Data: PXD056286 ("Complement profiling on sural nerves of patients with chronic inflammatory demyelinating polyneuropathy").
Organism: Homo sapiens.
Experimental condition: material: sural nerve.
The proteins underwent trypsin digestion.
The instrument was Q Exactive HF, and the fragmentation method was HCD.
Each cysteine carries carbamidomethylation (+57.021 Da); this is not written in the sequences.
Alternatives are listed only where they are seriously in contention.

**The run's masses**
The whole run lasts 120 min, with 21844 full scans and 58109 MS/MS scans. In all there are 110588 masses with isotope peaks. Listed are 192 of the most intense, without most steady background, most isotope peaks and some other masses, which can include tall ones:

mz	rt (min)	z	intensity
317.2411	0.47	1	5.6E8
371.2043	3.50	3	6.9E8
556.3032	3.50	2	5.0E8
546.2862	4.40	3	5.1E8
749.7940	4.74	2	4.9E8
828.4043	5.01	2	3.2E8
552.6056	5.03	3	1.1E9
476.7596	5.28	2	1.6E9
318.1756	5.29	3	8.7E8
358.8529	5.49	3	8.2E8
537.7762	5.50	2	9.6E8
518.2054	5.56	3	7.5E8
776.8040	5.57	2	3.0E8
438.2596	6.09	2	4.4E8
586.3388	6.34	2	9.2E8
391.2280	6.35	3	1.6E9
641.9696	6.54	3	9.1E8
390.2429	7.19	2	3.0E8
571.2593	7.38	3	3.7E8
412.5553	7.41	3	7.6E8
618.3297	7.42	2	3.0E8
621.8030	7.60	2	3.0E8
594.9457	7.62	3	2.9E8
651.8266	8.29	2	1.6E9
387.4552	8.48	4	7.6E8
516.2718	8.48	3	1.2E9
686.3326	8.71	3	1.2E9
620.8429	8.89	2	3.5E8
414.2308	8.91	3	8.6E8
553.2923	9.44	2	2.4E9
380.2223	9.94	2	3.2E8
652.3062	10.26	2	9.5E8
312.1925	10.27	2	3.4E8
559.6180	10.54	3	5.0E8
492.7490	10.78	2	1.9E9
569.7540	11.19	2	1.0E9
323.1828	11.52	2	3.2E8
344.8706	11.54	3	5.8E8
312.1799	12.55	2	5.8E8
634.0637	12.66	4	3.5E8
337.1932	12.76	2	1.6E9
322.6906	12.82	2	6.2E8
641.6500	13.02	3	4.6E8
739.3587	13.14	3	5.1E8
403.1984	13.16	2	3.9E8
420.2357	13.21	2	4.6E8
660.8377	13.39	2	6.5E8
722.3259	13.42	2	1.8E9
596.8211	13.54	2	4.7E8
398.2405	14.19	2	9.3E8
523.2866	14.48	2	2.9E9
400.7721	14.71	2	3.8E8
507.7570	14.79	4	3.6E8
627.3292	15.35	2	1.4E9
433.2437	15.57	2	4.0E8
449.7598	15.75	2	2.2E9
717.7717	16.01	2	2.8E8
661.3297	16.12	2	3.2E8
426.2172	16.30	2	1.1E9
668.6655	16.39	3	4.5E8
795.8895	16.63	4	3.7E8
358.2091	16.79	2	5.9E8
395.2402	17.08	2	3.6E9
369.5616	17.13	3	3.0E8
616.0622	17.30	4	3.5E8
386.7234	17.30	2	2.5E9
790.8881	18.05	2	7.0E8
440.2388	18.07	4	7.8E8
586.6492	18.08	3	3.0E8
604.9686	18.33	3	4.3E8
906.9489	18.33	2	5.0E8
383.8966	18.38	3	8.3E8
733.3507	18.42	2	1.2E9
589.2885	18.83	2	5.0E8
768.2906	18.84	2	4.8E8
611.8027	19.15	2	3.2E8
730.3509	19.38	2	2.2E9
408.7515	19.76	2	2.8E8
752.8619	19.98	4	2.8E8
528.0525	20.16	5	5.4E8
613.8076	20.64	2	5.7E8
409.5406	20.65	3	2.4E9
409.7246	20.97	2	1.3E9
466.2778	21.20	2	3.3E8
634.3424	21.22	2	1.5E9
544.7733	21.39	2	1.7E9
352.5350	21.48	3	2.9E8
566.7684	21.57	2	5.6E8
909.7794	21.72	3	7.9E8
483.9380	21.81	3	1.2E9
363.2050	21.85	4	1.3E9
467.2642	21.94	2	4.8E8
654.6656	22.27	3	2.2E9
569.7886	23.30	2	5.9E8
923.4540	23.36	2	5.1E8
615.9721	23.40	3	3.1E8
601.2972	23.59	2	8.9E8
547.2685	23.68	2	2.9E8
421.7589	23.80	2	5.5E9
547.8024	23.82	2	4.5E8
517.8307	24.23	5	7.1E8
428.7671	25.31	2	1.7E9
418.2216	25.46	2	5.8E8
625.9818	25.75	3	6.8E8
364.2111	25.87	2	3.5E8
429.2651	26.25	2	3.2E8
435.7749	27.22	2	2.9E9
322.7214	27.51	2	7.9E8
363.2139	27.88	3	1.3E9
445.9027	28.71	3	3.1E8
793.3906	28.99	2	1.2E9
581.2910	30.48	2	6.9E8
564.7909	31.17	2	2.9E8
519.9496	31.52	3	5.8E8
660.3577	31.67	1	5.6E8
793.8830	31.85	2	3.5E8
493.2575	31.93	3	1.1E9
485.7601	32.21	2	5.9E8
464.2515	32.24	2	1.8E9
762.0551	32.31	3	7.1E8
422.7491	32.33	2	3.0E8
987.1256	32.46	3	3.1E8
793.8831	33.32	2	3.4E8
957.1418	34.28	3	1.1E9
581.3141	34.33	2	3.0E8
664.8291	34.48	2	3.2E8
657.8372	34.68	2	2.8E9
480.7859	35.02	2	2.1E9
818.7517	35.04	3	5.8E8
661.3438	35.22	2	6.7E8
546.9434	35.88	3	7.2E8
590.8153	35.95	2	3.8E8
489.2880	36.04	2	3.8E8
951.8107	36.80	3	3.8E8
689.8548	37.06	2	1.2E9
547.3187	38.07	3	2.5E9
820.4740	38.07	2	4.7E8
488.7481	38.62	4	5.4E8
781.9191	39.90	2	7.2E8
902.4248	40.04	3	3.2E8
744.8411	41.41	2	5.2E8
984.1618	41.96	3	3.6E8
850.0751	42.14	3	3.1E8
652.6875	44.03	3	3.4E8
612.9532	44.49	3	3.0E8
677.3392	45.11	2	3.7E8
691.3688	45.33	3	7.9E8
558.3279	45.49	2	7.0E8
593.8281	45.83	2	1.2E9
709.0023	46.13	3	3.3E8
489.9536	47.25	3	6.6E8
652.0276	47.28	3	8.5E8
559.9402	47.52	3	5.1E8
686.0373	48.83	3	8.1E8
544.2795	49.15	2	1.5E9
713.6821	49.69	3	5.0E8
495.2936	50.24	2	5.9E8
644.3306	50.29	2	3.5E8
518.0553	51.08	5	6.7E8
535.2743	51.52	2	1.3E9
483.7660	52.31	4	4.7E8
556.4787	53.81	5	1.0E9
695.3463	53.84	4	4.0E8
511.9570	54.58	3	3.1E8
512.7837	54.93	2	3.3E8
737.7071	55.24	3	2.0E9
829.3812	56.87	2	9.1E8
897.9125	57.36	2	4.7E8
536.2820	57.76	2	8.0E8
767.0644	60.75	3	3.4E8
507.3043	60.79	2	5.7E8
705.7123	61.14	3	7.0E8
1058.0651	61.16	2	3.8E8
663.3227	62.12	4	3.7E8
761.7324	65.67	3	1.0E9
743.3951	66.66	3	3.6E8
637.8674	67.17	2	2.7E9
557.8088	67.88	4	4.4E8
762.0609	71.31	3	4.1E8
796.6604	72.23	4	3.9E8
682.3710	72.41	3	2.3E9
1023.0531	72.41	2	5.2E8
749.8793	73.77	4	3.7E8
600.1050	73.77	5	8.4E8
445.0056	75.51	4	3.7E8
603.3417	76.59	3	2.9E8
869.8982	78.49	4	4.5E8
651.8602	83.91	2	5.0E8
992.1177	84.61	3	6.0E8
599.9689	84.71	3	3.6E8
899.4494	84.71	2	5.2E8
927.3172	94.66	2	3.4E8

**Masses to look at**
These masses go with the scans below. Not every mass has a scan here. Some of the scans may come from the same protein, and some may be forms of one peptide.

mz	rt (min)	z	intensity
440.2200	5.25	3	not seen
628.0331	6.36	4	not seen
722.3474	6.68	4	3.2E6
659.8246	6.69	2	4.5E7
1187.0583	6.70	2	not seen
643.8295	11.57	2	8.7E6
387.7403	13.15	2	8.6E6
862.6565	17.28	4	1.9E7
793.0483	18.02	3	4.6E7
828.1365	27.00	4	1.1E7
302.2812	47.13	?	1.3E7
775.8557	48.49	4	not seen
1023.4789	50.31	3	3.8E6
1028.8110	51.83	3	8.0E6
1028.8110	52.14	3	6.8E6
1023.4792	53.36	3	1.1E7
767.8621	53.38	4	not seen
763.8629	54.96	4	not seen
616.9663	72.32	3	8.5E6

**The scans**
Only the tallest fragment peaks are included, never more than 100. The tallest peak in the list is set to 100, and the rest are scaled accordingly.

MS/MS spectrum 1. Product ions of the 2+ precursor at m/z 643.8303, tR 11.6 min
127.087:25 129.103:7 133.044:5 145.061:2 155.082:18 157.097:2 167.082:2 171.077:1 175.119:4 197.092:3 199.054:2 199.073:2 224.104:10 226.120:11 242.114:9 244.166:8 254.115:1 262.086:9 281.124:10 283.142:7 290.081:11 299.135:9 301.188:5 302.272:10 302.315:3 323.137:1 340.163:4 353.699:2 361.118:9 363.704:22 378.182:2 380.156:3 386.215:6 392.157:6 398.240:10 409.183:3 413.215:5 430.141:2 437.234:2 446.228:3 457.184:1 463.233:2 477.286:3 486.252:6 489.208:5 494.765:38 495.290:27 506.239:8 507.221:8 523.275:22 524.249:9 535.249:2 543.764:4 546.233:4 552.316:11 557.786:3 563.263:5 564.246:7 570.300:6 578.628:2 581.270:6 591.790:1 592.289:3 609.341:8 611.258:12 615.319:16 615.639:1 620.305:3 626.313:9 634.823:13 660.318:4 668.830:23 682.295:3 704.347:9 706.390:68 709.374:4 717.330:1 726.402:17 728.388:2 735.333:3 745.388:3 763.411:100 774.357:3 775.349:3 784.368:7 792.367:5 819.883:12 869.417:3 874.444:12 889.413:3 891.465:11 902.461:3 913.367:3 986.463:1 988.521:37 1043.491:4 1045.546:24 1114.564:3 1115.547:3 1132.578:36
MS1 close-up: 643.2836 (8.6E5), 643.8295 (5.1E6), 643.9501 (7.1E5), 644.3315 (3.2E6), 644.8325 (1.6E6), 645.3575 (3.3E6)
Possible identities: {"GPSGPQGPGGPPGPK": "high"}
Protein: Collagen alpha-1(I) chain (COL1A1, P02452)
Marked peaks: 763.411 y9; 706.390 y8; 494.765 y11++; 988.521 y11; 1132.578 y13; 495.290 y5; 127.087 a2; 1045.546 y12; 523.275 y12++; 155.082 b2; 615.319 y14++; 634.823 parent-H2O++; 874.444 y10-NH3; 226.120 PQ internal; 891.465 y10; 552.316 y6; 398.240 y4; 281.124 b4-H2O; 224.104 b3-H2O; 242.114 b3; 299.135 b4; 524.249 b6; 507.221 b6-NH3; 609.341 y7; 244.166 y2; 506.239 b6-H2O; 283.142 GPQ internal; 129.103 y1-H2O; 564.246 b7-NH3; 486.252 y11-NH3++; 581.270 b7; 301.188 y3; 792.367 b10; 563.263 b7-H2O; 1043.491 b13; 340.163 GPQG internal; 660.318 b8-H2O; 557.786 y13-H2O++; 774.357 b10-H2O; 889.413 b11; 1114.564 y13-H2O; 1115.547 y13-NH3; 353.699 y8++; 145.061 SG internal; 378.182 b5-H2O; 463.233 PGGPPG internal; 717.330 b9-H2O; 986.463 b12

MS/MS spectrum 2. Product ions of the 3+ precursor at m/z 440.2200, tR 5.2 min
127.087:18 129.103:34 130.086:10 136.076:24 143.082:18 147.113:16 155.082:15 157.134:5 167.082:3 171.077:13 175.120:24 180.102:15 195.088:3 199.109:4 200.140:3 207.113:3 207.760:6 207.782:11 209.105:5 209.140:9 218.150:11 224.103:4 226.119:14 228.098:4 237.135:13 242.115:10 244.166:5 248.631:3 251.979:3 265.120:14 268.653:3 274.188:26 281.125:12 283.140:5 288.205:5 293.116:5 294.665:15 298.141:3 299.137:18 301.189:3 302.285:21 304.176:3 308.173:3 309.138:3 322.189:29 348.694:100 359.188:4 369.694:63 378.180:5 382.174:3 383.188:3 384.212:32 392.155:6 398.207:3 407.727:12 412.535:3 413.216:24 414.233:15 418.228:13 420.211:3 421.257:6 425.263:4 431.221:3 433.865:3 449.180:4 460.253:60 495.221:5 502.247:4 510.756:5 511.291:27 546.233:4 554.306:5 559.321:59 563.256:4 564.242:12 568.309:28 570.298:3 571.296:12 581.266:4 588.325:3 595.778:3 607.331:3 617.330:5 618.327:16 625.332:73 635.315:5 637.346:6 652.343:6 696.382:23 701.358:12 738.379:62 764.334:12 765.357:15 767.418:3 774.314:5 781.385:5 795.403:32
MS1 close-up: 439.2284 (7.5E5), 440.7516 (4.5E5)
Against scan 1, this peptide measures about 31.99 Da heavier. Recurring here: scan 1's b2, b3, b4, b7, y2 and y3. Shifted by that mass, divided by the ion's charge: scan 1's y8 to 738.379, y8++ to 369.694, y9 to 795.403, y11++ to 510.756.
Possible identities: {"GPSGPQGP(+15.99)GGPP(+15.99)GPK": "fairly high"}
Protein: Collagen alpha-1(I) chain (COL1A1, P02452)
Marked peaks: 625.332 y7; 369.694 y8++; 738.379 y8; 129.103 y1-H2O; 795.403 y9; 568.309 y6; 511.291 y5; 127.087 a2; 299.137 b4; 147.113 y1; 414.233 y4; 155.082 b2; 564.242 b7-NH3; 281.125 b4-H2O; 242.115 b3; 130.086 y1-NH3; 495.221 P(+15.99)GGPP(+15.99)G internal; 378.180 b5-H2O; 283.140 GPQ internal; 244.166 y2; 510.756 y11++; 228.098 GP(+15.99)G internal; 502.247 y11-NH3++; 581.266 b7; 224.103 b3-H2O; 563.256 b7-H2O; 199.109 y4-NH3++; 398.207 y9++; 301.189 y3

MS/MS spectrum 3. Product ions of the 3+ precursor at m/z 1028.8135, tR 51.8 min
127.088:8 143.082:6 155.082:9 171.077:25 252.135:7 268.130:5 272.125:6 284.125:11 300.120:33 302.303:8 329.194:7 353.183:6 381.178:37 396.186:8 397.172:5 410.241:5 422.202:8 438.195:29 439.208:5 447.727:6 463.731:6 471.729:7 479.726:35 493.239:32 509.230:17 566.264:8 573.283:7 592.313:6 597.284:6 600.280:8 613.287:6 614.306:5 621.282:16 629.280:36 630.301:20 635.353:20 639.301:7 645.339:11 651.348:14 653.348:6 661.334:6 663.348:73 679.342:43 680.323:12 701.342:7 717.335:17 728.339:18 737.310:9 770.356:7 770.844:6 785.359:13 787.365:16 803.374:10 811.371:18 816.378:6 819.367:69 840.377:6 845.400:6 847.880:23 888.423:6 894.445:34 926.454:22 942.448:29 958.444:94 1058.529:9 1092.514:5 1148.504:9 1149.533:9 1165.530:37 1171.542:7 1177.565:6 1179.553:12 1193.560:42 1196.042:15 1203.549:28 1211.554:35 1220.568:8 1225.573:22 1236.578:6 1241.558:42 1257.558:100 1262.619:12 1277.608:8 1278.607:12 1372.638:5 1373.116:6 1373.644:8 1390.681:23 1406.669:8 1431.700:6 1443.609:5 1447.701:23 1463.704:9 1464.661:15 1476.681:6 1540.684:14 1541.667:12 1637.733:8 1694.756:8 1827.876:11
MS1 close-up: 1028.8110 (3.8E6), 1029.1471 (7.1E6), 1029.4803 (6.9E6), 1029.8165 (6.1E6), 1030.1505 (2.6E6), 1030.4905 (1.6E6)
Possible identities: {"GLP(+15.99)GPPGAP(+15.99)GPQGFQGPPGEP(+15.99)GEP(+15.99)GASGPM(+15.99)GPR": "very low"}
Protein: Collagen alpha-1(I) chain (COL1A1, P02452), if the peptide is right
Marked peaks: 1257.558 y13; 958.444 y10; 663.348 b8; 819.367 y17++; 1193.560 y13-CH4SO; 381.178 PPGE internal; 629.280 y13++; 479.726 y10++; 1211.554 y25++; 894.445 y10-CH4SO; 300.120 GEP(+15.99) internal; 493.239 P(+15.99)GPPGA internal; 171.077 P(+15.99)G internal; 847.880 y18++; 1390.681 b15; 1447.701 b16; 635.353 a8; 630.301 y6; 717.335 y7; 787.365 y17-CH4SO++; 1540.684 y16; 1262.619 b14; 645.339 b8-H2O; 284.125 PGE internal; 1827.876 b20; 1058.529 b12; 155.082 GP internal; 600.280 P(+15.99)GPQGF internal; 1694.756 y18; 1373.644 b15-NH3; 1637.733 y17; 422.202 P(+15.99)GPPG internal; 127.088 GP-CO internal; 329.194 y3; 252.135 GPP internal; 770.356 y8-H2O; 573.283 y5; 143.082 P(+15.99)G-CO internal; 613.287 y6-NH3; 845.400 y9; 592.313 b7; 597.284 y13-CH4SO++; 1476.681 y16-CH4SO; 447.727 y10-CH4SO++; 770.844 y16++; 397.172 PGEP(+15.99) internal; 1372.638 y29++; 268.130 P(+15.99)GP internal; 1443.609 y15

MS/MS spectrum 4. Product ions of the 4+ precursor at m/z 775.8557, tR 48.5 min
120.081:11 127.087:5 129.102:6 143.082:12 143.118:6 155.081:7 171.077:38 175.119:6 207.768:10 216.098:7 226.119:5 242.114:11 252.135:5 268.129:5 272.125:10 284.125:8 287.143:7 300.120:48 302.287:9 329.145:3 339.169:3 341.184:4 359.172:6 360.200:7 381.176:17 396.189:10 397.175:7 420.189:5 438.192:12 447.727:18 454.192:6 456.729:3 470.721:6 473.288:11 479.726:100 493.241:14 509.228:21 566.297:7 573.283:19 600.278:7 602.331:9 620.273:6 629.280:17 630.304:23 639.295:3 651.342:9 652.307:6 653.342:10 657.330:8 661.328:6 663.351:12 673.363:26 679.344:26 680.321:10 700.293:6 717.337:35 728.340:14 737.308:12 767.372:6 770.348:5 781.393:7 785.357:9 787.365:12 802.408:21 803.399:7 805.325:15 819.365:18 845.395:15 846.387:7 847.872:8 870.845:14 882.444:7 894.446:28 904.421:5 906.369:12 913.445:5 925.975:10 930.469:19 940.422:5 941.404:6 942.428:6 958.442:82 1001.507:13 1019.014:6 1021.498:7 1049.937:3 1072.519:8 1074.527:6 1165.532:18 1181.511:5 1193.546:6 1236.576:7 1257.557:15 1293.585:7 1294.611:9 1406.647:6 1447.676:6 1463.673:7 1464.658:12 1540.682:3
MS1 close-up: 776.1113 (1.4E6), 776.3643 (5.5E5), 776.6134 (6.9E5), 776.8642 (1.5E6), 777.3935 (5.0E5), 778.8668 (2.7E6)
Possible identities: {"GLP(+15.99)GPP(+15.99)GAP(+15.99)GPQGFQGPPGEP(+15.99)GEP(+15.99)GASGP(+15.99)MGPR": "very low", "GLP(+15.99)GP(+15.99)PGAP(+15.99)GPQGFQGPPGEP(+15.99)GEP(+15.99)GASGPM(+15.99)GPR": "very low"}
Same sequence; the site is what is uncertain.
Protein: Collagen alpha-1(I) chain (COL1A1, P02452), if the peptide is right
Marked peaks, assuming the first: 479.726 y10++; 958.442 y10; 300.120 GEP(+15.99) internal; 717.337 y7; 679.344 b8; 630.304 y6; 573.283 y5; 819.365 y17++; 381.176 P(+15.99)GPP(+15.99) internal; 629.280 y13++; 1257.557 y13; 845.395 y9; 242.114 P(+15.99)GA internal; 120.081 immonium F; 396.189 P(+15.99)GPQ internal; 847.872 y18++; 284.125 PGE internal; 216.098 GAS internal; 397.175 PGEP(+15.99) internal; 287.143 y5++; 600.278 P(+15.99)GPQGF internal; 175.119 y1; 470.721 y10-H2O++; 1074.527 b12; 454.192 PGEP(+15.99)G internal; 359.172 y7++; 941.404 y10-NH3; 143.118 a2; 620.273 y13-H2O++; 661.328 b8-H2O; 252.135 GPP internal; 940.422 y10-H2O; 268.129 P(+15.99)GP internal; 341.184 b4; 329.145 P(+15.99)GAS internal; 1540.682 y16; 339.169 PP(+15.99)GA internal

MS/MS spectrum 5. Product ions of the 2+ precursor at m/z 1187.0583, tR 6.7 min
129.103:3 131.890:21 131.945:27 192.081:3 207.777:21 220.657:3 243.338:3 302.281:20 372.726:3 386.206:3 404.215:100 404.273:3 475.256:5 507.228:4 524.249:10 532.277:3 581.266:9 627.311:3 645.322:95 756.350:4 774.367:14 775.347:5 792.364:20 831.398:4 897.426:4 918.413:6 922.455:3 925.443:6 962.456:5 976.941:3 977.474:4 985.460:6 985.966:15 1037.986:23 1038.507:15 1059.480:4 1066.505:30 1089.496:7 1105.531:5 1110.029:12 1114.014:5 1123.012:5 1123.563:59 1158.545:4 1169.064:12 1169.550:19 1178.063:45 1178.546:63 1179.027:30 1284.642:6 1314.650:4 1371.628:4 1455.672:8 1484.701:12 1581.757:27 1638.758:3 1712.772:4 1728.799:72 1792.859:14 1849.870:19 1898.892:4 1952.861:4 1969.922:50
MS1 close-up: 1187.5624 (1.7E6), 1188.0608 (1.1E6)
Relative to scan 2, the neutral mass is about 1054.46 Da heavier. Recurring here: scan 2's b7. Shifted by that mass, divided by the ion's charge: scan 2's y8 to 1792.859 (y20 here), y9 to 1849.870 (y21 here), y9++ to 925.443 (y21++ here), y11++ to 1037.986 (y23++ here).
Possible identities: {"GPSGPQGPGGPP(+15.99)GPKGNSGEP(+15.99)GAP(+15.99)GSK": "medium"}
Protein: Collagen alpha-1(I) chain (COL1A1, P02452), if the peptide is right
Marked peaks: 404.215 y4; 645.322 y7; 1728.799 b20; 1178.546 parent-NH3++; 1969.922 b23; 1178.063 parent-H2O++; 1066.505 y24++; 1581.757 y17; 1037.986 y23++; 792.364 b10; 1849.870 y21; 774.367 y8; 1792.859 y20; 1110.029 y25++; 1484.701 y16; 524.249 b6; 581.266 b7; 1455.672 b17; 1089.496 y12; 918.413 y10; 985.460 b23++; 925.443 y21++; 1284.642 b15; 475.256 y5; 1114.014 b26++; 775.347 b10-NH3; 507.228 b6-NH3; 1898.892 b22; 1314.650 y14; 1059.480 b13; 1952.861 b23-NH3; 1371.628 y15; 831.398 y9; 756.350 y8-H2O; 1158.545 y26++; 976.941 b23-NH3++; 386.206 y4-H2O; 627.311 y7-H2O; 1638.758 y18; 129.103 y1-H2O; 532.277 y6

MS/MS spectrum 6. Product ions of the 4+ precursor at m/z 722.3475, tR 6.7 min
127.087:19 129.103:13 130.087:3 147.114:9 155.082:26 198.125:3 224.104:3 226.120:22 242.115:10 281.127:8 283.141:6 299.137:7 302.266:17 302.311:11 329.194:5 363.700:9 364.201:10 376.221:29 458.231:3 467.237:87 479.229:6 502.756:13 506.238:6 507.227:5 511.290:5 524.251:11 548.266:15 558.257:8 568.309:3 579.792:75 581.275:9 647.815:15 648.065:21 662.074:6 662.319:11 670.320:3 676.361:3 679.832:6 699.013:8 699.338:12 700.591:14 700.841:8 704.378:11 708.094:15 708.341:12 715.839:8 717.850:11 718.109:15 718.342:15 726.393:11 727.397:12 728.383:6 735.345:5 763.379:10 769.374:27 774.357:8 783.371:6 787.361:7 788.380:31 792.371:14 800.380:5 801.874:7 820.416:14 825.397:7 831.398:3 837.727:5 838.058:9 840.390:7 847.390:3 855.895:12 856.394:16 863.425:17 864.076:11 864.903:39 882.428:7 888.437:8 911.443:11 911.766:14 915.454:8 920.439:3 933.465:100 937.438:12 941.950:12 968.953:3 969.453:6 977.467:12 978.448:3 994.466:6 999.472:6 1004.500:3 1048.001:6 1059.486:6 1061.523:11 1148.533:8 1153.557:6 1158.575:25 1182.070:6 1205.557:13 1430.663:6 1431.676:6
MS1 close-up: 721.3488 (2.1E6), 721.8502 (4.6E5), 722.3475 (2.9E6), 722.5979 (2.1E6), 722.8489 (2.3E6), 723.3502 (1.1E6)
Relative to scan 2, the neutral mass is about 1567.72 Da heavier. Recurring here: that scan's b2, b3, b4, b7 and y1. Moved by the same mass, divided by the ion's charge: scan 2's y8++ to 1153.557 (y26++ here), y9++ to 1182.070 (y27++ here).
Possible identities: {"GPSGPQGPGGPP(+15.99)GPKGNSGEPGAP(+15.99)GSKGDTGAK": "medium"}
Protein: Collagen alpha-1(I) chain (COL1A1, P02452), if the peptide is right
Marked peaks: 933.465 y10; 467.237 y10++; 579.792 y13++; 864.903 b20++; 788.380 y27+++; 376.221 y4; 769.374 y26+++; 155.082 b2; 1158.575 y13; 226.120 PQ internal; 127.087 a2; 863.425 y29+++; 856.394 b20-NH3++; 708.094 y32++++; 548.266 y6; 820.416 y9; 792.371 b10; 502.756 y11++; 129.103 y1-H2O; 977.467 b23++; 708.341 y32++++ isotope; 855.895 b20-H2O++; 941.950 b22++; 662.319 b16-H2O++; 911.443 y31+++; 1061.523 y12; 524.251 b6; 717.850 parent-H2O++++; 242.115 b3; 838.058 b29+++ isotope; 581.275 b7; 147.114 y1; 915.454 y10-H2O; 281.127 b4-H2O; 774.357 b10-H2O; 699.013 y23+++; 558.257 P(+15.99)GSKGD internal; 299.137 b4; 801.874 y18++; 882.428 y30+++; 506.238 b6-H2O; 1431.676 y16; 1048.001 y23++; 1153.557 y26++; 1182.070 y27++; 479.229 PGGPP(+15.99)G internal; 283.141 GPQ internal; 1059.486 b13; 999.472 y22++; 662.074 y30++++; 969.453 b23-NH3++ isotope; 507.227 b6-NH3; 800.380 b19++; 735.345 b9; 837.727 b29+++; 198.125 PQ-CO internal; 458.231 y10-H2O++; 676.361 y7; 968.953 b23-NH3++; 130.087 y1-NH3; 1004.500 y11; 224.104 b3-H2O

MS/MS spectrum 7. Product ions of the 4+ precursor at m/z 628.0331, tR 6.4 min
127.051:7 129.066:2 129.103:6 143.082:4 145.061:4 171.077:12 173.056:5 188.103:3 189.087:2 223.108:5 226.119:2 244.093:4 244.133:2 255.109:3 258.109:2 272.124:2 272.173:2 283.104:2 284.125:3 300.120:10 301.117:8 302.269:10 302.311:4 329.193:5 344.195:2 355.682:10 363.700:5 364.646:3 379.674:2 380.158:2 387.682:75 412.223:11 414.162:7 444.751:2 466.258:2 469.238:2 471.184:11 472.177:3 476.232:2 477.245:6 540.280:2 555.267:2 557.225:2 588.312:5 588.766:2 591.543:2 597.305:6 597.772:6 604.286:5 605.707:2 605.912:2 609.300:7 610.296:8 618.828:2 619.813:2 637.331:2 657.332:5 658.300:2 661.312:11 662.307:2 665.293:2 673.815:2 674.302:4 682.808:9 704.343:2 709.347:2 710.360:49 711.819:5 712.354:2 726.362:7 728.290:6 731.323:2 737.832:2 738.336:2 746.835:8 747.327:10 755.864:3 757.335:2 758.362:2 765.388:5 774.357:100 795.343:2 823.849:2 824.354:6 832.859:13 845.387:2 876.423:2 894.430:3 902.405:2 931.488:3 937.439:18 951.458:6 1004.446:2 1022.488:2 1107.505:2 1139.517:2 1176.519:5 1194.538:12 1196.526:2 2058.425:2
Possible identities: {"GDAGPAGPKGEP(+15.99)GSP(+15.99)GENGAP(+15.99)GQM(+15.99)GPR": "medium"}
Protein: Collagen alpha-1(I) chain (COL1A1, P02452), if the peptide is right
Marked peaks: 774.357 y7; 387.682 y7++; 710.360 y7-CH4SO; 937.439 b11; 832.859 b19++; 1194.538 b14; 171.077 P(+15.99)G internal; 471.184 P(+15.99)GENG internal; 661.312 y6; 747.327 b17++; 300.120 GEP(+15.99) internal; 355.682 y7-CH4SO++; 682.808 b16++; 301.117 b4; 414.162 P(+15.99)GEN internal; 597.772 b14++; 824.354 b19-NH3++; 1176.519 b14-H2O; 173.056 b2; 604.286 y5; 329.193 y3; 145.061 a2; 143.082 P(+15.99)G-CO internal; 244.093 b3; 674.302 b16-NH3++; 738.336 b17-H2O++; 673.815 b16-H2O++; 823.849 b19-H2O++; 1107.505 b13; 658.300 y13++; 757.335 y7-NH3; 902.405 y9; 226.119 AGP internal; 283.104 b4-H2O; 258.109 P(+15.99)GS internal; 845.387 y8; 380.158 b5-H2O; 476.232 y4; 795.343 b18-H2O++; 588.766 b14-H2O++; 129.066 AG internal; 272.173 y2

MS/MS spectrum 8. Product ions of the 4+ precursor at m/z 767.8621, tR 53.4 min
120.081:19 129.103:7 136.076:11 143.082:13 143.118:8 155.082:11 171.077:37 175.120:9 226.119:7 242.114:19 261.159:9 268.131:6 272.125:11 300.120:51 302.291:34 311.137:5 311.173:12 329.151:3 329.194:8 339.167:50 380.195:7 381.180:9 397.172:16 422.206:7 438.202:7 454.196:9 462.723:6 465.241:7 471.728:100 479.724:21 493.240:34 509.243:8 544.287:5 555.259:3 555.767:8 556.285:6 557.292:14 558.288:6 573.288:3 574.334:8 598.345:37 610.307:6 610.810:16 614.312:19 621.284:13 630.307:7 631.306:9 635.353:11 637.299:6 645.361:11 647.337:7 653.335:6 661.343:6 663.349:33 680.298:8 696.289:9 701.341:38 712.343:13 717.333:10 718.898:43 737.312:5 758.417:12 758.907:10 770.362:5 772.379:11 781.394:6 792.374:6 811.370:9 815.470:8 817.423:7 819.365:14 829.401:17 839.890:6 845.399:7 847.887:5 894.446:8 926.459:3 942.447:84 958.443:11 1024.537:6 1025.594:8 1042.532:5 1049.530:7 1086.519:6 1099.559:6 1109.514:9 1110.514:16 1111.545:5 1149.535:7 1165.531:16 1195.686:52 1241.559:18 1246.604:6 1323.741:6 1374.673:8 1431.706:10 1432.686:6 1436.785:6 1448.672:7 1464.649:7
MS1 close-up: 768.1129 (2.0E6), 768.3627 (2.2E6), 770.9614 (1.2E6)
Possible identities: {"GLP(+15.99)GPPGAPGPQGFQGPP(+15.99)GEP(+15.99)GEP(+15.99)GASGPMGPR": "very low", "GLPGPP(+15.99)GAPGPQGFQGPP(+15.99)GEP(+15.99)GEP(+15.99)GASGPMGPR": "very low"}
Same sequence; the site is what is uncertain.
Protein: Collagen alpha-1(I) chain (COL1A1, P02452), if the peptide is right
Marked peaks, assuming the first: 471.728 y10++; 942.447 y10; 300.120 P(+15.99)GE internal; 701.341 y7; 493.240 P(+15.99)GPPGA internal; 663.349 b8; 614.312 y6; 242.114 P(+15.99)GA internal; 120.081 immonium F; 1241.559 y13; 829.401 y9; 1110.514 y12-H2O; 397.172 PP(+15.99)GE internal; 819.365 y17++; 557.292 y5; 621.284 y13++; 772.379 y8; 635.353 a8; 1431.706 b16; 175.120 y1; 329.194 y3; 143.118 a2; 1374.673 b15; 817.423 b10; 226.119 PGA internal; 380.195 PGPQ internal; 422.206 P(+15.99)GPPG internal; 462.723 y10-H2O++; 1099.559 b13; 268.131 P(+15.99)GP internal; 1024.537 b12-H2O; 1042.532 b12; 847.887 y18++

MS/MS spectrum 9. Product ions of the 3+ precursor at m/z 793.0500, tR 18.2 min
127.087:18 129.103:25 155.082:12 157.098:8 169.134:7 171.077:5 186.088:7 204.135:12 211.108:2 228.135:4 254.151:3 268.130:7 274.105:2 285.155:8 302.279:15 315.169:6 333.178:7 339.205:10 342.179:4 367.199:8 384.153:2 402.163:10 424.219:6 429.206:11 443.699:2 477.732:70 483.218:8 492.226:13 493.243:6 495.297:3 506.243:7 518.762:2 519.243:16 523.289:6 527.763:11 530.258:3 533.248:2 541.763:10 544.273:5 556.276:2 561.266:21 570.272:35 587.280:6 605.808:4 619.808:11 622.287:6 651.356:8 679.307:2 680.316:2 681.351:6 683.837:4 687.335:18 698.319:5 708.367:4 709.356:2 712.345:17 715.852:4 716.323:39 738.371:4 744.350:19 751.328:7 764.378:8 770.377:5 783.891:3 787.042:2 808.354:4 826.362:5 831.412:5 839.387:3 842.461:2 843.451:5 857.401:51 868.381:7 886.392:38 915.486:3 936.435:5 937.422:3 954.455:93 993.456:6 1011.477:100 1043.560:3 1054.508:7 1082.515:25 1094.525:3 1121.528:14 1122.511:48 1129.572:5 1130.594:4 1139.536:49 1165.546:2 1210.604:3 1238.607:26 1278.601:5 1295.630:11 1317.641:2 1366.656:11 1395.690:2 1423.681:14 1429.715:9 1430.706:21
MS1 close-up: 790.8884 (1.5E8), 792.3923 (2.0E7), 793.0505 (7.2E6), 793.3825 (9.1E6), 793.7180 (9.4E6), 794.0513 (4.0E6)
Possible identities: {"GDTGAKGEP(+15.99)GPVGVQGPP(+15.99)GPAGEEGK": "medium"}
Protein: Collagen alpha-1(I) chain (COL1A1, P02452), if the peptide is right
Marked peaks: 1011.477 y11; 954.455 y10; 477.732 y10++; 857.401 y9; 1139.536 b13; 1122.511 b13-NH3; 716.323 b8; 886.392 b10; 570.272 b13++; 1238.607 b14; 129.103 y1-H2O; 1082.515 b12; 561.266 b13-H2O++; 744.350 y8; 687.335 y7; 127.087 GP-CO internal; 712.345 b16++; 519.243 y5; 1121.528 b13-H2O; 1423.681 b16; 492.226 b11++; 204.135 y2; 155.082 GP internal; 429.206 y9++; 619.808 b14++; 1366.656 b15; 1295.630 y14; 402.163 b5; 541.763 b12++; 367.199 P(+15.99)GPV internal; 285.155 GVQ internal; 483.218 b11-H2O++; 157.098 VG internal; 506.243 y11++; 333.178 y3; 868.381 b10-H2O; 186.088 QG internal; 268.130 P(+15.99)GP internal; 523.289 P(+15.99)GPVGV internal; 424.219 P(+15.99)GPVG internal; 315.169 y3-H2O; 493.243 PP(+15.99)GPAG internal; 587.280 b7; 831.412 y18++; 171.077 P(+15.99)G internal; 936.435 y10-H2O; 698.319 b8-H2O; 1278.601 y14-NH3; 342.179 GVQG internal; 683.837 b15++; 228.135 VQ internal; 937.422 y10-NH3; 530.258 b6; 1094.525 y24-NH3++; 839.387 y9-H2O; 1210.604 a14; 254.151 GPV internal; 1395.690 a16; 533.248 b12-NH3++; 211.108 PP(+15.99) internal; 274.105 b3; 787.042 parent-H2O+++; 384.153 b5-H2O; 443.699 b10++

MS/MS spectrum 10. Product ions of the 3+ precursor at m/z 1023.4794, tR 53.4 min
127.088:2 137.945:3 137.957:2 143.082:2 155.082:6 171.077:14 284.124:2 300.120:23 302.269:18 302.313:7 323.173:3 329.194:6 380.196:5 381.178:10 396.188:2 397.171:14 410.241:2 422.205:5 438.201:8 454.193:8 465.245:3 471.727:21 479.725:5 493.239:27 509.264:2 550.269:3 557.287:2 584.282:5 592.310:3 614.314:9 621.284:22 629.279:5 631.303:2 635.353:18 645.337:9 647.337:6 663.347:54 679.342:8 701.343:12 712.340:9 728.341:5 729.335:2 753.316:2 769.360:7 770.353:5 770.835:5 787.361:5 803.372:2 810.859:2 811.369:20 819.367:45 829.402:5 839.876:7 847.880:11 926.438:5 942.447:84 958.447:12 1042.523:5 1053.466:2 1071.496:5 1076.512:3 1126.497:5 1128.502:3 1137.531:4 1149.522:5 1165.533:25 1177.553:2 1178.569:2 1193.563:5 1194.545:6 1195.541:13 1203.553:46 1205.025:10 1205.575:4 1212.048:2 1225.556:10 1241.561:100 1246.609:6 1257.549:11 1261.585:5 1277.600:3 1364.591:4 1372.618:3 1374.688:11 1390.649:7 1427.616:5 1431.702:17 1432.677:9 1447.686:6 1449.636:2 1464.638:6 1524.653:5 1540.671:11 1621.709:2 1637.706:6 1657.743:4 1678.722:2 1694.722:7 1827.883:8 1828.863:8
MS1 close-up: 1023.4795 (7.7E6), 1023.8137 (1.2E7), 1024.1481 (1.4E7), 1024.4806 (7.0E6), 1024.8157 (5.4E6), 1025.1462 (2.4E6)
Possible identities: {"GLP(+15.99)GPPGAPGPQGFQGPP(+15.99)GEP(+15.99)GEP(+15.99)GASGPMGPR": "low", "GLPGPP(+15.99)GAPGPQGFQGPP(+15.99)GEP(+15.99)GEP(+15.99)GASGPMGPR": "very low"}
Same sequence; the site is what is uncertain.
Protein: Collagen alpha-1(I) chain (COL1A1, P02452), if the peptide is right
Marked peaks, assuming the first: 1241.561 y13; 942.447 y10; 663.347 b8; 1203.553 y25++; 819.367 y17++; 493.239 P(+15.99)GPPGA internal; 300.120 P(+15.99)GE internal; 621.284 y13++; 471.727 y10++; 635.353 a8; 1431.702 b16; 397.171 PP(+15.99)GE internal; 171.077 P(+15.99)G internal; 701.343 y7; 1540.671 y16; 847.880 y18++; 1374.688 b15; 614.314 y6; 645.337 b8-H2O; 1827.883 b20; 1694.722 y18; 155.082 GP internal; 1246.609 b14; 1637.706 y17; 1194.545 y25-H2O++; 329.194 y3; 422.205 P(+15.99)GPPG internal; 829.402 y9; 1126.497 y23++; 1427.616 y15; 1042.523 b12; 1071.496 y11; 380.196 PGPQ internal; 584.282 PGPQGF internal; 770.835 y16++; 592.310 b7; 323.173 b4-H2O; 1128.502 y12; 396.188 QGPP(+15.99) internal; 143.082 P(+15.99)G-CO internal; 557.287 y5; 1053.466 y11-H2O; 810.859 y17-NH3++; 1449.636 y31++; 127.088 GP-CO internal

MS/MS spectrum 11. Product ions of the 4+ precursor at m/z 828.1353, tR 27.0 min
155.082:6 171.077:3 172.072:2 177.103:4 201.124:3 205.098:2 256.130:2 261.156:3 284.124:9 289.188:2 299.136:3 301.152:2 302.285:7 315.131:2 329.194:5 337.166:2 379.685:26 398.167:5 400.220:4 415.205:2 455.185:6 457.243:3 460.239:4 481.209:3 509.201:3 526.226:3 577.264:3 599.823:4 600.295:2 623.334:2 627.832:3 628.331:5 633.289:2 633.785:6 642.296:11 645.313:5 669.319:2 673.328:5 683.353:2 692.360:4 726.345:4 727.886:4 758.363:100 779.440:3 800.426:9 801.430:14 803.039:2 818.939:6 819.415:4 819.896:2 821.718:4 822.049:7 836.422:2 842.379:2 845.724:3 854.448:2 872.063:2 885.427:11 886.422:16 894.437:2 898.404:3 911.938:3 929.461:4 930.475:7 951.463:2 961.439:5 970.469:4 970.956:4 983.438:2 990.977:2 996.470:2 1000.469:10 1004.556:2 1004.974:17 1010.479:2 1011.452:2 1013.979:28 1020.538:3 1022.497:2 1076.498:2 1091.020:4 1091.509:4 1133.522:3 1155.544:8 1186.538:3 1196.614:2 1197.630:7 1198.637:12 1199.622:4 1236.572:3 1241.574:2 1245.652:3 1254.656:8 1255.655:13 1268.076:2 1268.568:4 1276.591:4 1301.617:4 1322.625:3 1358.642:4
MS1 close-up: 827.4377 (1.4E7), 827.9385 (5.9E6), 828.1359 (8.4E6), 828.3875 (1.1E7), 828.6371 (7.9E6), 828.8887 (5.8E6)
Possible identities: {"GFSGLDGAKGDAGPAGPKGEP(+15.99)GSPGENGAP(+15.99)GQMGPR": "medium"}
Protein: Collagen alpha-1(I) chain (COL1A1, P02452), if the peptide is right
Marked peaks: 758.363 y7; 1013.979 b23++; 379.685 y7++; 1004.974 y21++; 886.422 y9; 885.427 b20++; 642.296 y13++; 1000.469 y10; 284.124 PGE internal; 1155.544 b26++; 633.785 y13-NH3++; 155.082 GP internal; 398.167 PGEN internal; 329.194 y3; 645.313 y6; 726.345 y23+++; 1276.591 b29++; 1301.617 b15; 1091.020 b25++; 970.469 b22++; 460.239 y4; 1268.568 b29-NH3++ isotope; 1358.642 b16; 177.103 a2; 1133.522 b13; 1186.538 y12; 526.226 PGENGA internal; 299.136 P(+15.99)GQ internal; 171.077 P(+15.99)G internal; 577.264 b6; 633.289 y13-H2O++; 415.205 y8++; 983.438 y10-NH3; 172.072 NG internal; 301.152 KGD internal; 1268.076 b29-NH3++; 205.098 b2; 1076.498 b12

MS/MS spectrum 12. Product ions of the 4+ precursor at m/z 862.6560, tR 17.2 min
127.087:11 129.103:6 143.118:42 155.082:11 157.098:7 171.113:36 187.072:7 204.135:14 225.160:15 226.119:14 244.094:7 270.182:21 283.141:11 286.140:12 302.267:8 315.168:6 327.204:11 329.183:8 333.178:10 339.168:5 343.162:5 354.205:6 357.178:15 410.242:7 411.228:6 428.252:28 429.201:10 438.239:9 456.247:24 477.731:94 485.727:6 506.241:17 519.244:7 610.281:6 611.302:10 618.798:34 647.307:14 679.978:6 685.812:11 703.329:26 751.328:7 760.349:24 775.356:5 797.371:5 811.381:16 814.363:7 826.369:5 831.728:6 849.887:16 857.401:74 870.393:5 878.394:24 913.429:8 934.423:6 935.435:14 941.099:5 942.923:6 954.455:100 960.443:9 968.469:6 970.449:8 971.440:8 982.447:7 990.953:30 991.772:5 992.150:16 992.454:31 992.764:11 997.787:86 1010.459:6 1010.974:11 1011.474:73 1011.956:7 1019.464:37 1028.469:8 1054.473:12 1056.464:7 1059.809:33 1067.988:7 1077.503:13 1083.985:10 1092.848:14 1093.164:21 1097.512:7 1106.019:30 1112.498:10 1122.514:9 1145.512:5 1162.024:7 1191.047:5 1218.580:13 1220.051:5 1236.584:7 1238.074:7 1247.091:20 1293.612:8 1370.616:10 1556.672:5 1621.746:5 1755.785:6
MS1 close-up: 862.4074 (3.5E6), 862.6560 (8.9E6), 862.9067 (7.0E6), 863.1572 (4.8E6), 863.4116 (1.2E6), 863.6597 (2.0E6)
Possible identities: not identified

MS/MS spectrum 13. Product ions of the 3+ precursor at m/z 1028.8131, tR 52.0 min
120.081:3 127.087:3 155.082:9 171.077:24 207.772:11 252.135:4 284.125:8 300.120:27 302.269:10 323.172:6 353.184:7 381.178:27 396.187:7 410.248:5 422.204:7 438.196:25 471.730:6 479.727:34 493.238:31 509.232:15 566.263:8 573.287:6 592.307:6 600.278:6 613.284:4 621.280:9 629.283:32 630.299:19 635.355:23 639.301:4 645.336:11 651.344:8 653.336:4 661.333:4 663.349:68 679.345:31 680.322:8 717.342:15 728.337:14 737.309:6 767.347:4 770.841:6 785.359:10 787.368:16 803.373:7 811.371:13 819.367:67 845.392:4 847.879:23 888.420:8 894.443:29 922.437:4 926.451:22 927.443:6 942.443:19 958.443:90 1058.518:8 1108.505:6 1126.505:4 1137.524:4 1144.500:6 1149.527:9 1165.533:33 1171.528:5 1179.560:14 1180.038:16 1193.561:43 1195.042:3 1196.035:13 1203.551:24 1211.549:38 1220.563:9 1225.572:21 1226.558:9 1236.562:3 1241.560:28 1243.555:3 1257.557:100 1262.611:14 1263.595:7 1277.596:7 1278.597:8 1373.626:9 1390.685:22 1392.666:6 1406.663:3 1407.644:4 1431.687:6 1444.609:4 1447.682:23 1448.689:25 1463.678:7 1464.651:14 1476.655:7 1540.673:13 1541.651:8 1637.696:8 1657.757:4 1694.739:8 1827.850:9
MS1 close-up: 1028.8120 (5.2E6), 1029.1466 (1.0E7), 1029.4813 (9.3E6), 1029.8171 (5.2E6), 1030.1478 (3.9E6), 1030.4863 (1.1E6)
Possible identities: {"GLP(+15.99)GPPGAP(+15.99)GPQGFQGPPGEP(+15.99)GEP(+15.99)GASGPM(+15.99)GPR": "very low"}
Protein: Collagen alpha-1(I) chain (COL1A1, P02452), if the peptide is right
Marked peaks: 1257.557 y13; 958.443 y10; 663.349 b8; 819.367 y17++; 1193.561 y13-CH4SO; 1211.549 y25++; 479.727 y10++; 629.283 y13++; 493.238 P(+15.99)GPPGA internal; 894.443 y10-CH4SO; 300.120 GEP(+15.99) internal; 381.178 PPGE internal; 1448.689 b16 isotope; 171.077 P(+15.99)G internal; 1447.682 b16; 635.355 a8; 847.879 y18++; 1390.685 b15; 630.299 y6; 787.368 y17-CH4SO++; 717.342 y7; 1262.611 b14; 1540.673 y16; 645.336 b8-H2O; 1827.850 b20; 1373.626 b15-NH3; 155.082 GP internal; 1637.696 y17; 1058.518 b12; 284.125 PGE internal; 1694.739 y18; 422.204 P(+15.99)GPPG internal; 396.187 P(+15.99)GPQ internal; 770.841 y16++; 1144.500 y12; 600.278 P(+15.99)GPQGF internal; 592.307 b7; 573.287 y5; 323.172 b4-H2O; 845.392 y9; 653.336 y7-CH4SO; 613.284 y6-NH3; 252.135 GPP internal; 1126.505 y23++; 120.081 immonium F; 127.087 GP-CO internal

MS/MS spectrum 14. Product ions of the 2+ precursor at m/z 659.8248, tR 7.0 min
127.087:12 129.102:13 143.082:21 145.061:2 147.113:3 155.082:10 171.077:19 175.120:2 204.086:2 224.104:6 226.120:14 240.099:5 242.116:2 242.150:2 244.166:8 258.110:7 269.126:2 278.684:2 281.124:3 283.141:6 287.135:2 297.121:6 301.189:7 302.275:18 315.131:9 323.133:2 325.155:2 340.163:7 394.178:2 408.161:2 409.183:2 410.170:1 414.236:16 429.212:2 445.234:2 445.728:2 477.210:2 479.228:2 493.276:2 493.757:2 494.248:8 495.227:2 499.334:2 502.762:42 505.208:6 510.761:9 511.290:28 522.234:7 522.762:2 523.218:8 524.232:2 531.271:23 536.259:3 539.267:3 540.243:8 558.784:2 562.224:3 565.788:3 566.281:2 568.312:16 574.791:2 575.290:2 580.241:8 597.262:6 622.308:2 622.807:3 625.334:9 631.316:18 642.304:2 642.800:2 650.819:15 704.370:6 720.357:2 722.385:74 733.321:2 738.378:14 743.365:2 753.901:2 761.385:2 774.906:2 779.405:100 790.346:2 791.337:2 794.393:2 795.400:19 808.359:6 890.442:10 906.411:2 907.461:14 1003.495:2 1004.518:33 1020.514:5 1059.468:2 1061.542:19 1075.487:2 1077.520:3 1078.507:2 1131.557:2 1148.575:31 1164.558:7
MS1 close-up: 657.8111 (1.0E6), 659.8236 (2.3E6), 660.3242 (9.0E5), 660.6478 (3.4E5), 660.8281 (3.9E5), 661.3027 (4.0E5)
The same neutral mass as scan 2, at another charge, but 2 min later. A modification may sit on another residue here, which would move the fragments between the two sites. Recurring here: scan 2's y1, y2, y3, y4, y5, y6 and y7.
Possible identities: {"GP(+15.99)SGPQGPGGPP(+15.99)GPK": "fairly high"}
Protein: Collagen alpha-1(I) chain (COL1A1, P02452)
Marked peaks: 779.405 y9; 722.385 y8; 502.762 y11++; 1004.518 y11; 1148.575 y13; 511.290 y5; 531.271 y12++; 143.082 a2; 1061.542 y12; 171.077 b2; 631.316 y14++; 414.236 y4; 568.312 y6; 650.819 parent-H2O++; 226.120 PQ internal; 907.461 y10; 129.102 y1-H2O; 127.087 GP-CO internal; 890.442 y10-NH3; 155.082 GP internal; 315.131 b4; 625.334 y7; 540.243 b6; 580.241 b7-NH3; 494.248 y11-NH3++; 244.166 y2; 523.218 b6-NH3; 522.234 b6-H2O; 258.110 b3; 301.189 y3; 340.163 GPQG internal; 283.141 GPQ internal; 297.121 b4-H2O; 597.262 b7; 808.359 b10; 224.104 SGP-H2O internal; 240.099 b3-H2O; 565.788 y13-H2O++; 622.807 y14-NH3++; 147.113 y1; 790.346 b10-H2O; 575.290 y13++ isotope; 733.321 b9-H2O; 242.116 SGP internal; 1075.487 b13; 269.126 GPGG internal; 1131.557 y13-NH3; 445.728 y10-NH3++; 394.178 b5-H2O; 287.135 a4; 145.061 SG internal; 522.762 y12-NH3++; 574.791 y13++; 791.337 b10-NH3; 479.228 PGGPP(+15.99)G internal; 622.308 y14-H2O++; 566.281 y13-NH3++

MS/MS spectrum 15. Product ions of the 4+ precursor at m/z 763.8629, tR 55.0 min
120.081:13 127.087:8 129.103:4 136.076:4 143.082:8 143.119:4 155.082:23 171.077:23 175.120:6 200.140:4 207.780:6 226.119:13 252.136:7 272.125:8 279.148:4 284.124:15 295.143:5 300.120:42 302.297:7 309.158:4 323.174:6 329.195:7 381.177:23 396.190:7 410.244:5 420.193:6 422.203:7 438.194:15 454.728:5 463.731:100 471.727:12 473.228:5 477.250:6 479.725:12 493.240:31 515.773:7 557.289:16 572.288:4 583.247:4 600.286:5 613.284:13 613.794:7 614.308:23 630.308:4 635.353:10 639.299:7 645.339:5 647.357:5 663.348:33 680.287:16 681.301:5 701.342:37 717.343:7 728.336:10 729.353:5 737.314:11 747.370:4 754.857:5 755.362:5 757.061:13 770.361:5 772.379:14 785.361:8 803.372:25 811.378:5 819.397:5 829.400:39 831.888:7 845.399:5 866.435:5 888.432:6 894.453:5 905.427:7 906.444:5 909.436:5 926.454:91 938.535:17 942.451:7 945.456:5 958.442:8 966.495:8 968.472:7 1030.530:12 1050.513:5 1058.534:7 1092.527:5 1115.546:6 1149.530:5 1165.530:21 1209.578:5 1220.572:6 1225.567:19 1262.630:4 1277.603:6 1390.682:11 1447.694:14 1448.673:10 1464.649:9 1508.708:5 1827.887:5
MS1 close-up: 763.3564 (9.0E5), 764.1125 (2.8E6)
Possible identities: {"GLP(+15.99)GPPGAP(+15.99)GPQGFQGPPGEP(+15.99)GEPGASGPMGPR": "low", "GLPGPP(+15.99)GAP(+15.99)GPQGFQGPPGEP(+15.99)GEPGASGPMGPR": "very low"}
Same sequence; the site is what is uncertain.
Protein: Collagen alpha-1(I) chain (COL1A1, P02452), if the peptide is right
Marked peaks, assuming the first: 463.731 y10++; 926.454 y10; 300.120 GEP(+15.99) internal; 829.400 y9; 701.342 y7; 663.348 b8; 493.240 P(+15.99)GPPGA internal; 803.372 y17++; 171.077 P(+15.99)G internal; 614.308 y6; 381.177 PPGE internal; 155.082 GP internal; 1225.567 y13; 557.289 y5; 284.124 PGE internal; 1447.694 b16; 772.379 y8; 613.284 y13++; 226.119 PQ internal; 120.081 immonium F; 1030.530 a12; 1390.682 b15; 635.353 a8; 127.087 GP-CO internal; 143.082 P(+15.99)G-CO internal; 422.203 P(+15.99)GPPG internal; 396.190 P(+15.99)GPQ internal; 252.136 GPP internal; 831.888 y18++; 329.195 y3; 1058.534 b12; 175.120 y1; 1115.546 b13; 323.174 b4-H2O; 645.339 b8-H2O; 755.362 y8-NH3; 454.728 y10-H2O++; 1827.887 b20; 811.378 y9-H2O; 754.857 y16++; 909.436 y10-NH3; 279.148 y5++; 309.158 GPPG internal; 143.119 a2; 1262.630 b14

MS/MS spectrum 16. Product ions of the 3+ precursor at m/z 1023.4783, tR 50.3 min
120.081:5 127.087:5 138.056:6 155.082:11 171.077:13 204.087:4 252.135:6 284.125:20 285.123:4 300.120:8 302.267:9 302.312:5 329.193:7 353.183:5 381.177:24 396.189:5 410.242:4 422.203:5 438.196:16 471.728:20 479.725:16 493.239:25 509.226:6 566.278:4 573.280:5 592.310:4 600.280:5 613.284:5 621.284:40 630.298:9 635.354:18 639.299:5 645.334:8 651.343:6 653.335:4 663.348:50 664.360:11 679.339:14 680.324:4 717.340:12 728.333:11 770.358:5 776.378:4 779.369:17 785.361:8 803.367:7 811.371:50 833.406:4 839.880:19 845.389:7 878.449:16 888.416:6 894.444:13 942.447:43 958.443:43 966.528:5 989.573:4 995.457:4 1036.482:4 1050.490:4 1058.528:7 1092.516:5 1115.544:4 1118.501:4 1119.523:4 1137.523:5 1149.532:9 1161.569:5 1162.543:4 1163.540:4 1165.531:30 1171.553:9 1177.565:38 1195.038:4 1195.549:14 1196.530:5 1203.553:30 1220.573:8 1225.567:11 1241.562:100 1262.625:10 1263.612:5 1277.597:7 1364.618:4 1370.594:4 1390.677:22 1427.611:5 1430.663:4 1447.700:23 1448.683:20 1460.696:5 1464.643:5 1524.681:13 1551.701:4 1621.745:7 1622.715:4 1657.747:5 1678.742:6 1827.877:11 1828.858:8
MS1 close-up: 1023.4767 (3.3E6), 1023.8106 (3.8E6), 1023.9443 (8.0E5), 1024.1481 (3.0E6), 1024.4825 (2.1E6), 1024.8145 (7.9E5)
Possible identities: {"GLP(+15.99)GPPGAP(+15.99)GPQGFQGPPGEPGEP(+15.99)GASGPM(+15.99)GPR": "low", "GLP(+15.99)GPPGAP(+15.99)GPQGFQGPPGEPGEP(+15.99)GASGP(+15.99)MGPR": "very low", "GLP(+15.99)GPPGAP(+15.99)GPQGFQGPPGEP(+15.99)GEPGASGP(+15.99)MGPR": "very low", "GLPGPP(+15.99)GAP(+15.99)GPQGFQGPPGEPGEP(+15.99)GASGP(+15.99)MGPR": "very low"}
Same sequence; the site is what is uncertain.
Protein: Collagen alpha-1(I) chain (COL1A1, P02452), if the peptide is right
Marked peaks, assuming the first: 1241.562 y13; 811.371 y17++; 663.348 b8; 958.443 y10; 621.284 y13++; 1177.565 y13-CH4SO; 1203.553 y25++; 493.239 P(+15.99)GPPGA internal; 381.177 PPGE internal; 1447.700 b16; 1390.677 b15; 284.125 PGE internal; 839.880 y18++; 635.354 a8; 779.369 y17-CH4SO++; 479.725 y10++; 438.196 PGEPG internal; 894.444 y10-CH4SO; 171.077 P(+15.99)G internal; 1524.681 y16; 717.340 y7; 1827.877 b20; 155.082 GP internal; 1262.625 b14; 1171.553 y25-CH4SO++; 630.298 y6; 645.334 b8-H2O; 300.120 GEP(+15.99) internal; 329.193 y3; 1621.745 y17; 845.389 y9; 1058.528 b12; 1678.742 y18; 252.135 GPP internal; 422.203 P(+15.99)GPPG internal; 396.189 P(+15.99)GPQ internal; 600.280 P(+15.99)GPQGF internal; 127.087 GP-CO internal; 1427.611 y15; 613.284 y6-NH3; 573.280 y5; 770.358 y8-H2O; 120.081 immonium F; 833.406 b10; 1364.618 y29++; 1118.501 y23++; 653.335 y7-CH4SO; 592.310 b7; 1430.663 b16-NH3; 1115.544 b13; 1370.594 y14; 1195.038 y25-NH3++

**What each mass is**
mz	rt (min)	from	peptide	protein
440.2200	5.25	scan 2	GPSGPQGP(+15.99)GGPP(+15.99)GPK	COL1A1
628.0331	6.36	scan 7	GDAGPAGPKGEP(+15.99)GSP(+15.99)GENGAP(+15.99)GQM(+15.99)GPR (uncertain)	COL1A1, if the peptide is right
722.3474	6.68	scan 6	GPSGPQGPGGPP(+15.99)GPKGNSGEPGAP(+15.99)GSKGDTGAK (uncertain)	COL1A1, if the peptide is right
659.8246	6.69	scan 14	GP(+15.99)SGPQGPGGPP(+15.99)GPK	COL1A1
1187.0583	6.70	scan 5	GPSGPQGPGGPP(+15.99)GPKGNSGEP(+15.99)GAP(+15.99)GSK (uncertain)	COL1A1, if the peptide is right
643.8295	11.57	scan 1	GPSGPQGPGGPPGPK	COL1A1
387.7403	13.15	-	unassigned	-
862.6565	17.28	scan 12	unassigned	-
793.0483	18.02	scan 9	GDTGAKGEP(+15.99)GPVGVQGPP(+15.99)GPAGEEGK (uncertain)	COL1A1, if the peptide is right
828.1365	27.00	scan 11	GFSGLDGAKGDAGPAGPKGEP(+15.99)GSPGENGAP(+15.99)GQMGPR (uncertain)	COL1A1, if the peptide is right
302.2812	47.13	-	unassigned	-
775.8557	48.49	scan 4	GLP(+15.99)GPP(+15.99)GAP(+15.99)GPQGFQGPPGEP(+15.99)GEP(+15.99)GASGP(+15.99)MGPR (only a guess)	COL1A1, if the peptide is right
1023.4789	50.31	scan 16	GLP(+15.99)GPPGAP(+15.99)GPQGFQGPPGEPGEP(+15.99)GASGPM(+15.99)GPR (only a guess)	COL1A1, if the peptide is right
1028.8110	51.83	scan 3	GLP(+15.99)GPPGAP(+15.99)GPQGFQGPPGEP(+15.99)GEP(+15.99)GASGPM(+15.99)GPR (only a guess)	COL1A1, if the peptide is right
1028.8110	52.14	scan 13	GLP(+15.99)GPPGAP(+15.99)GPQGFQGPPGEP(+15.99)GEP(+15.99)GASGPM(+15.99)GPR (only a guess)	COL1A1, if the peptide is right
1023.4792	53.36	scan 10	GLP(+15.99)GPPGAPGPQGFQGPP(+15.99)GEP(+15.99)GEP(+15.99)GASGPMGPR (uncertain)	COL1A1, if the peptide is right
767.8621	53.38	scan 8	GLP(+15.99)GPPGAPGPQGFQGPP(+15.99)GEP(+15.99)GEP(+15.99)GASGPMGPR (only a guess)	COL1A1, if the peptide is right
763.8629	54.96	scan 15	GLP(+15.99)GPPGAP(+15.99)GPQGFQGPPGEP(+15.99)GEPGASGPMGPR (only a guess)	COL1A1, if the peptide is right
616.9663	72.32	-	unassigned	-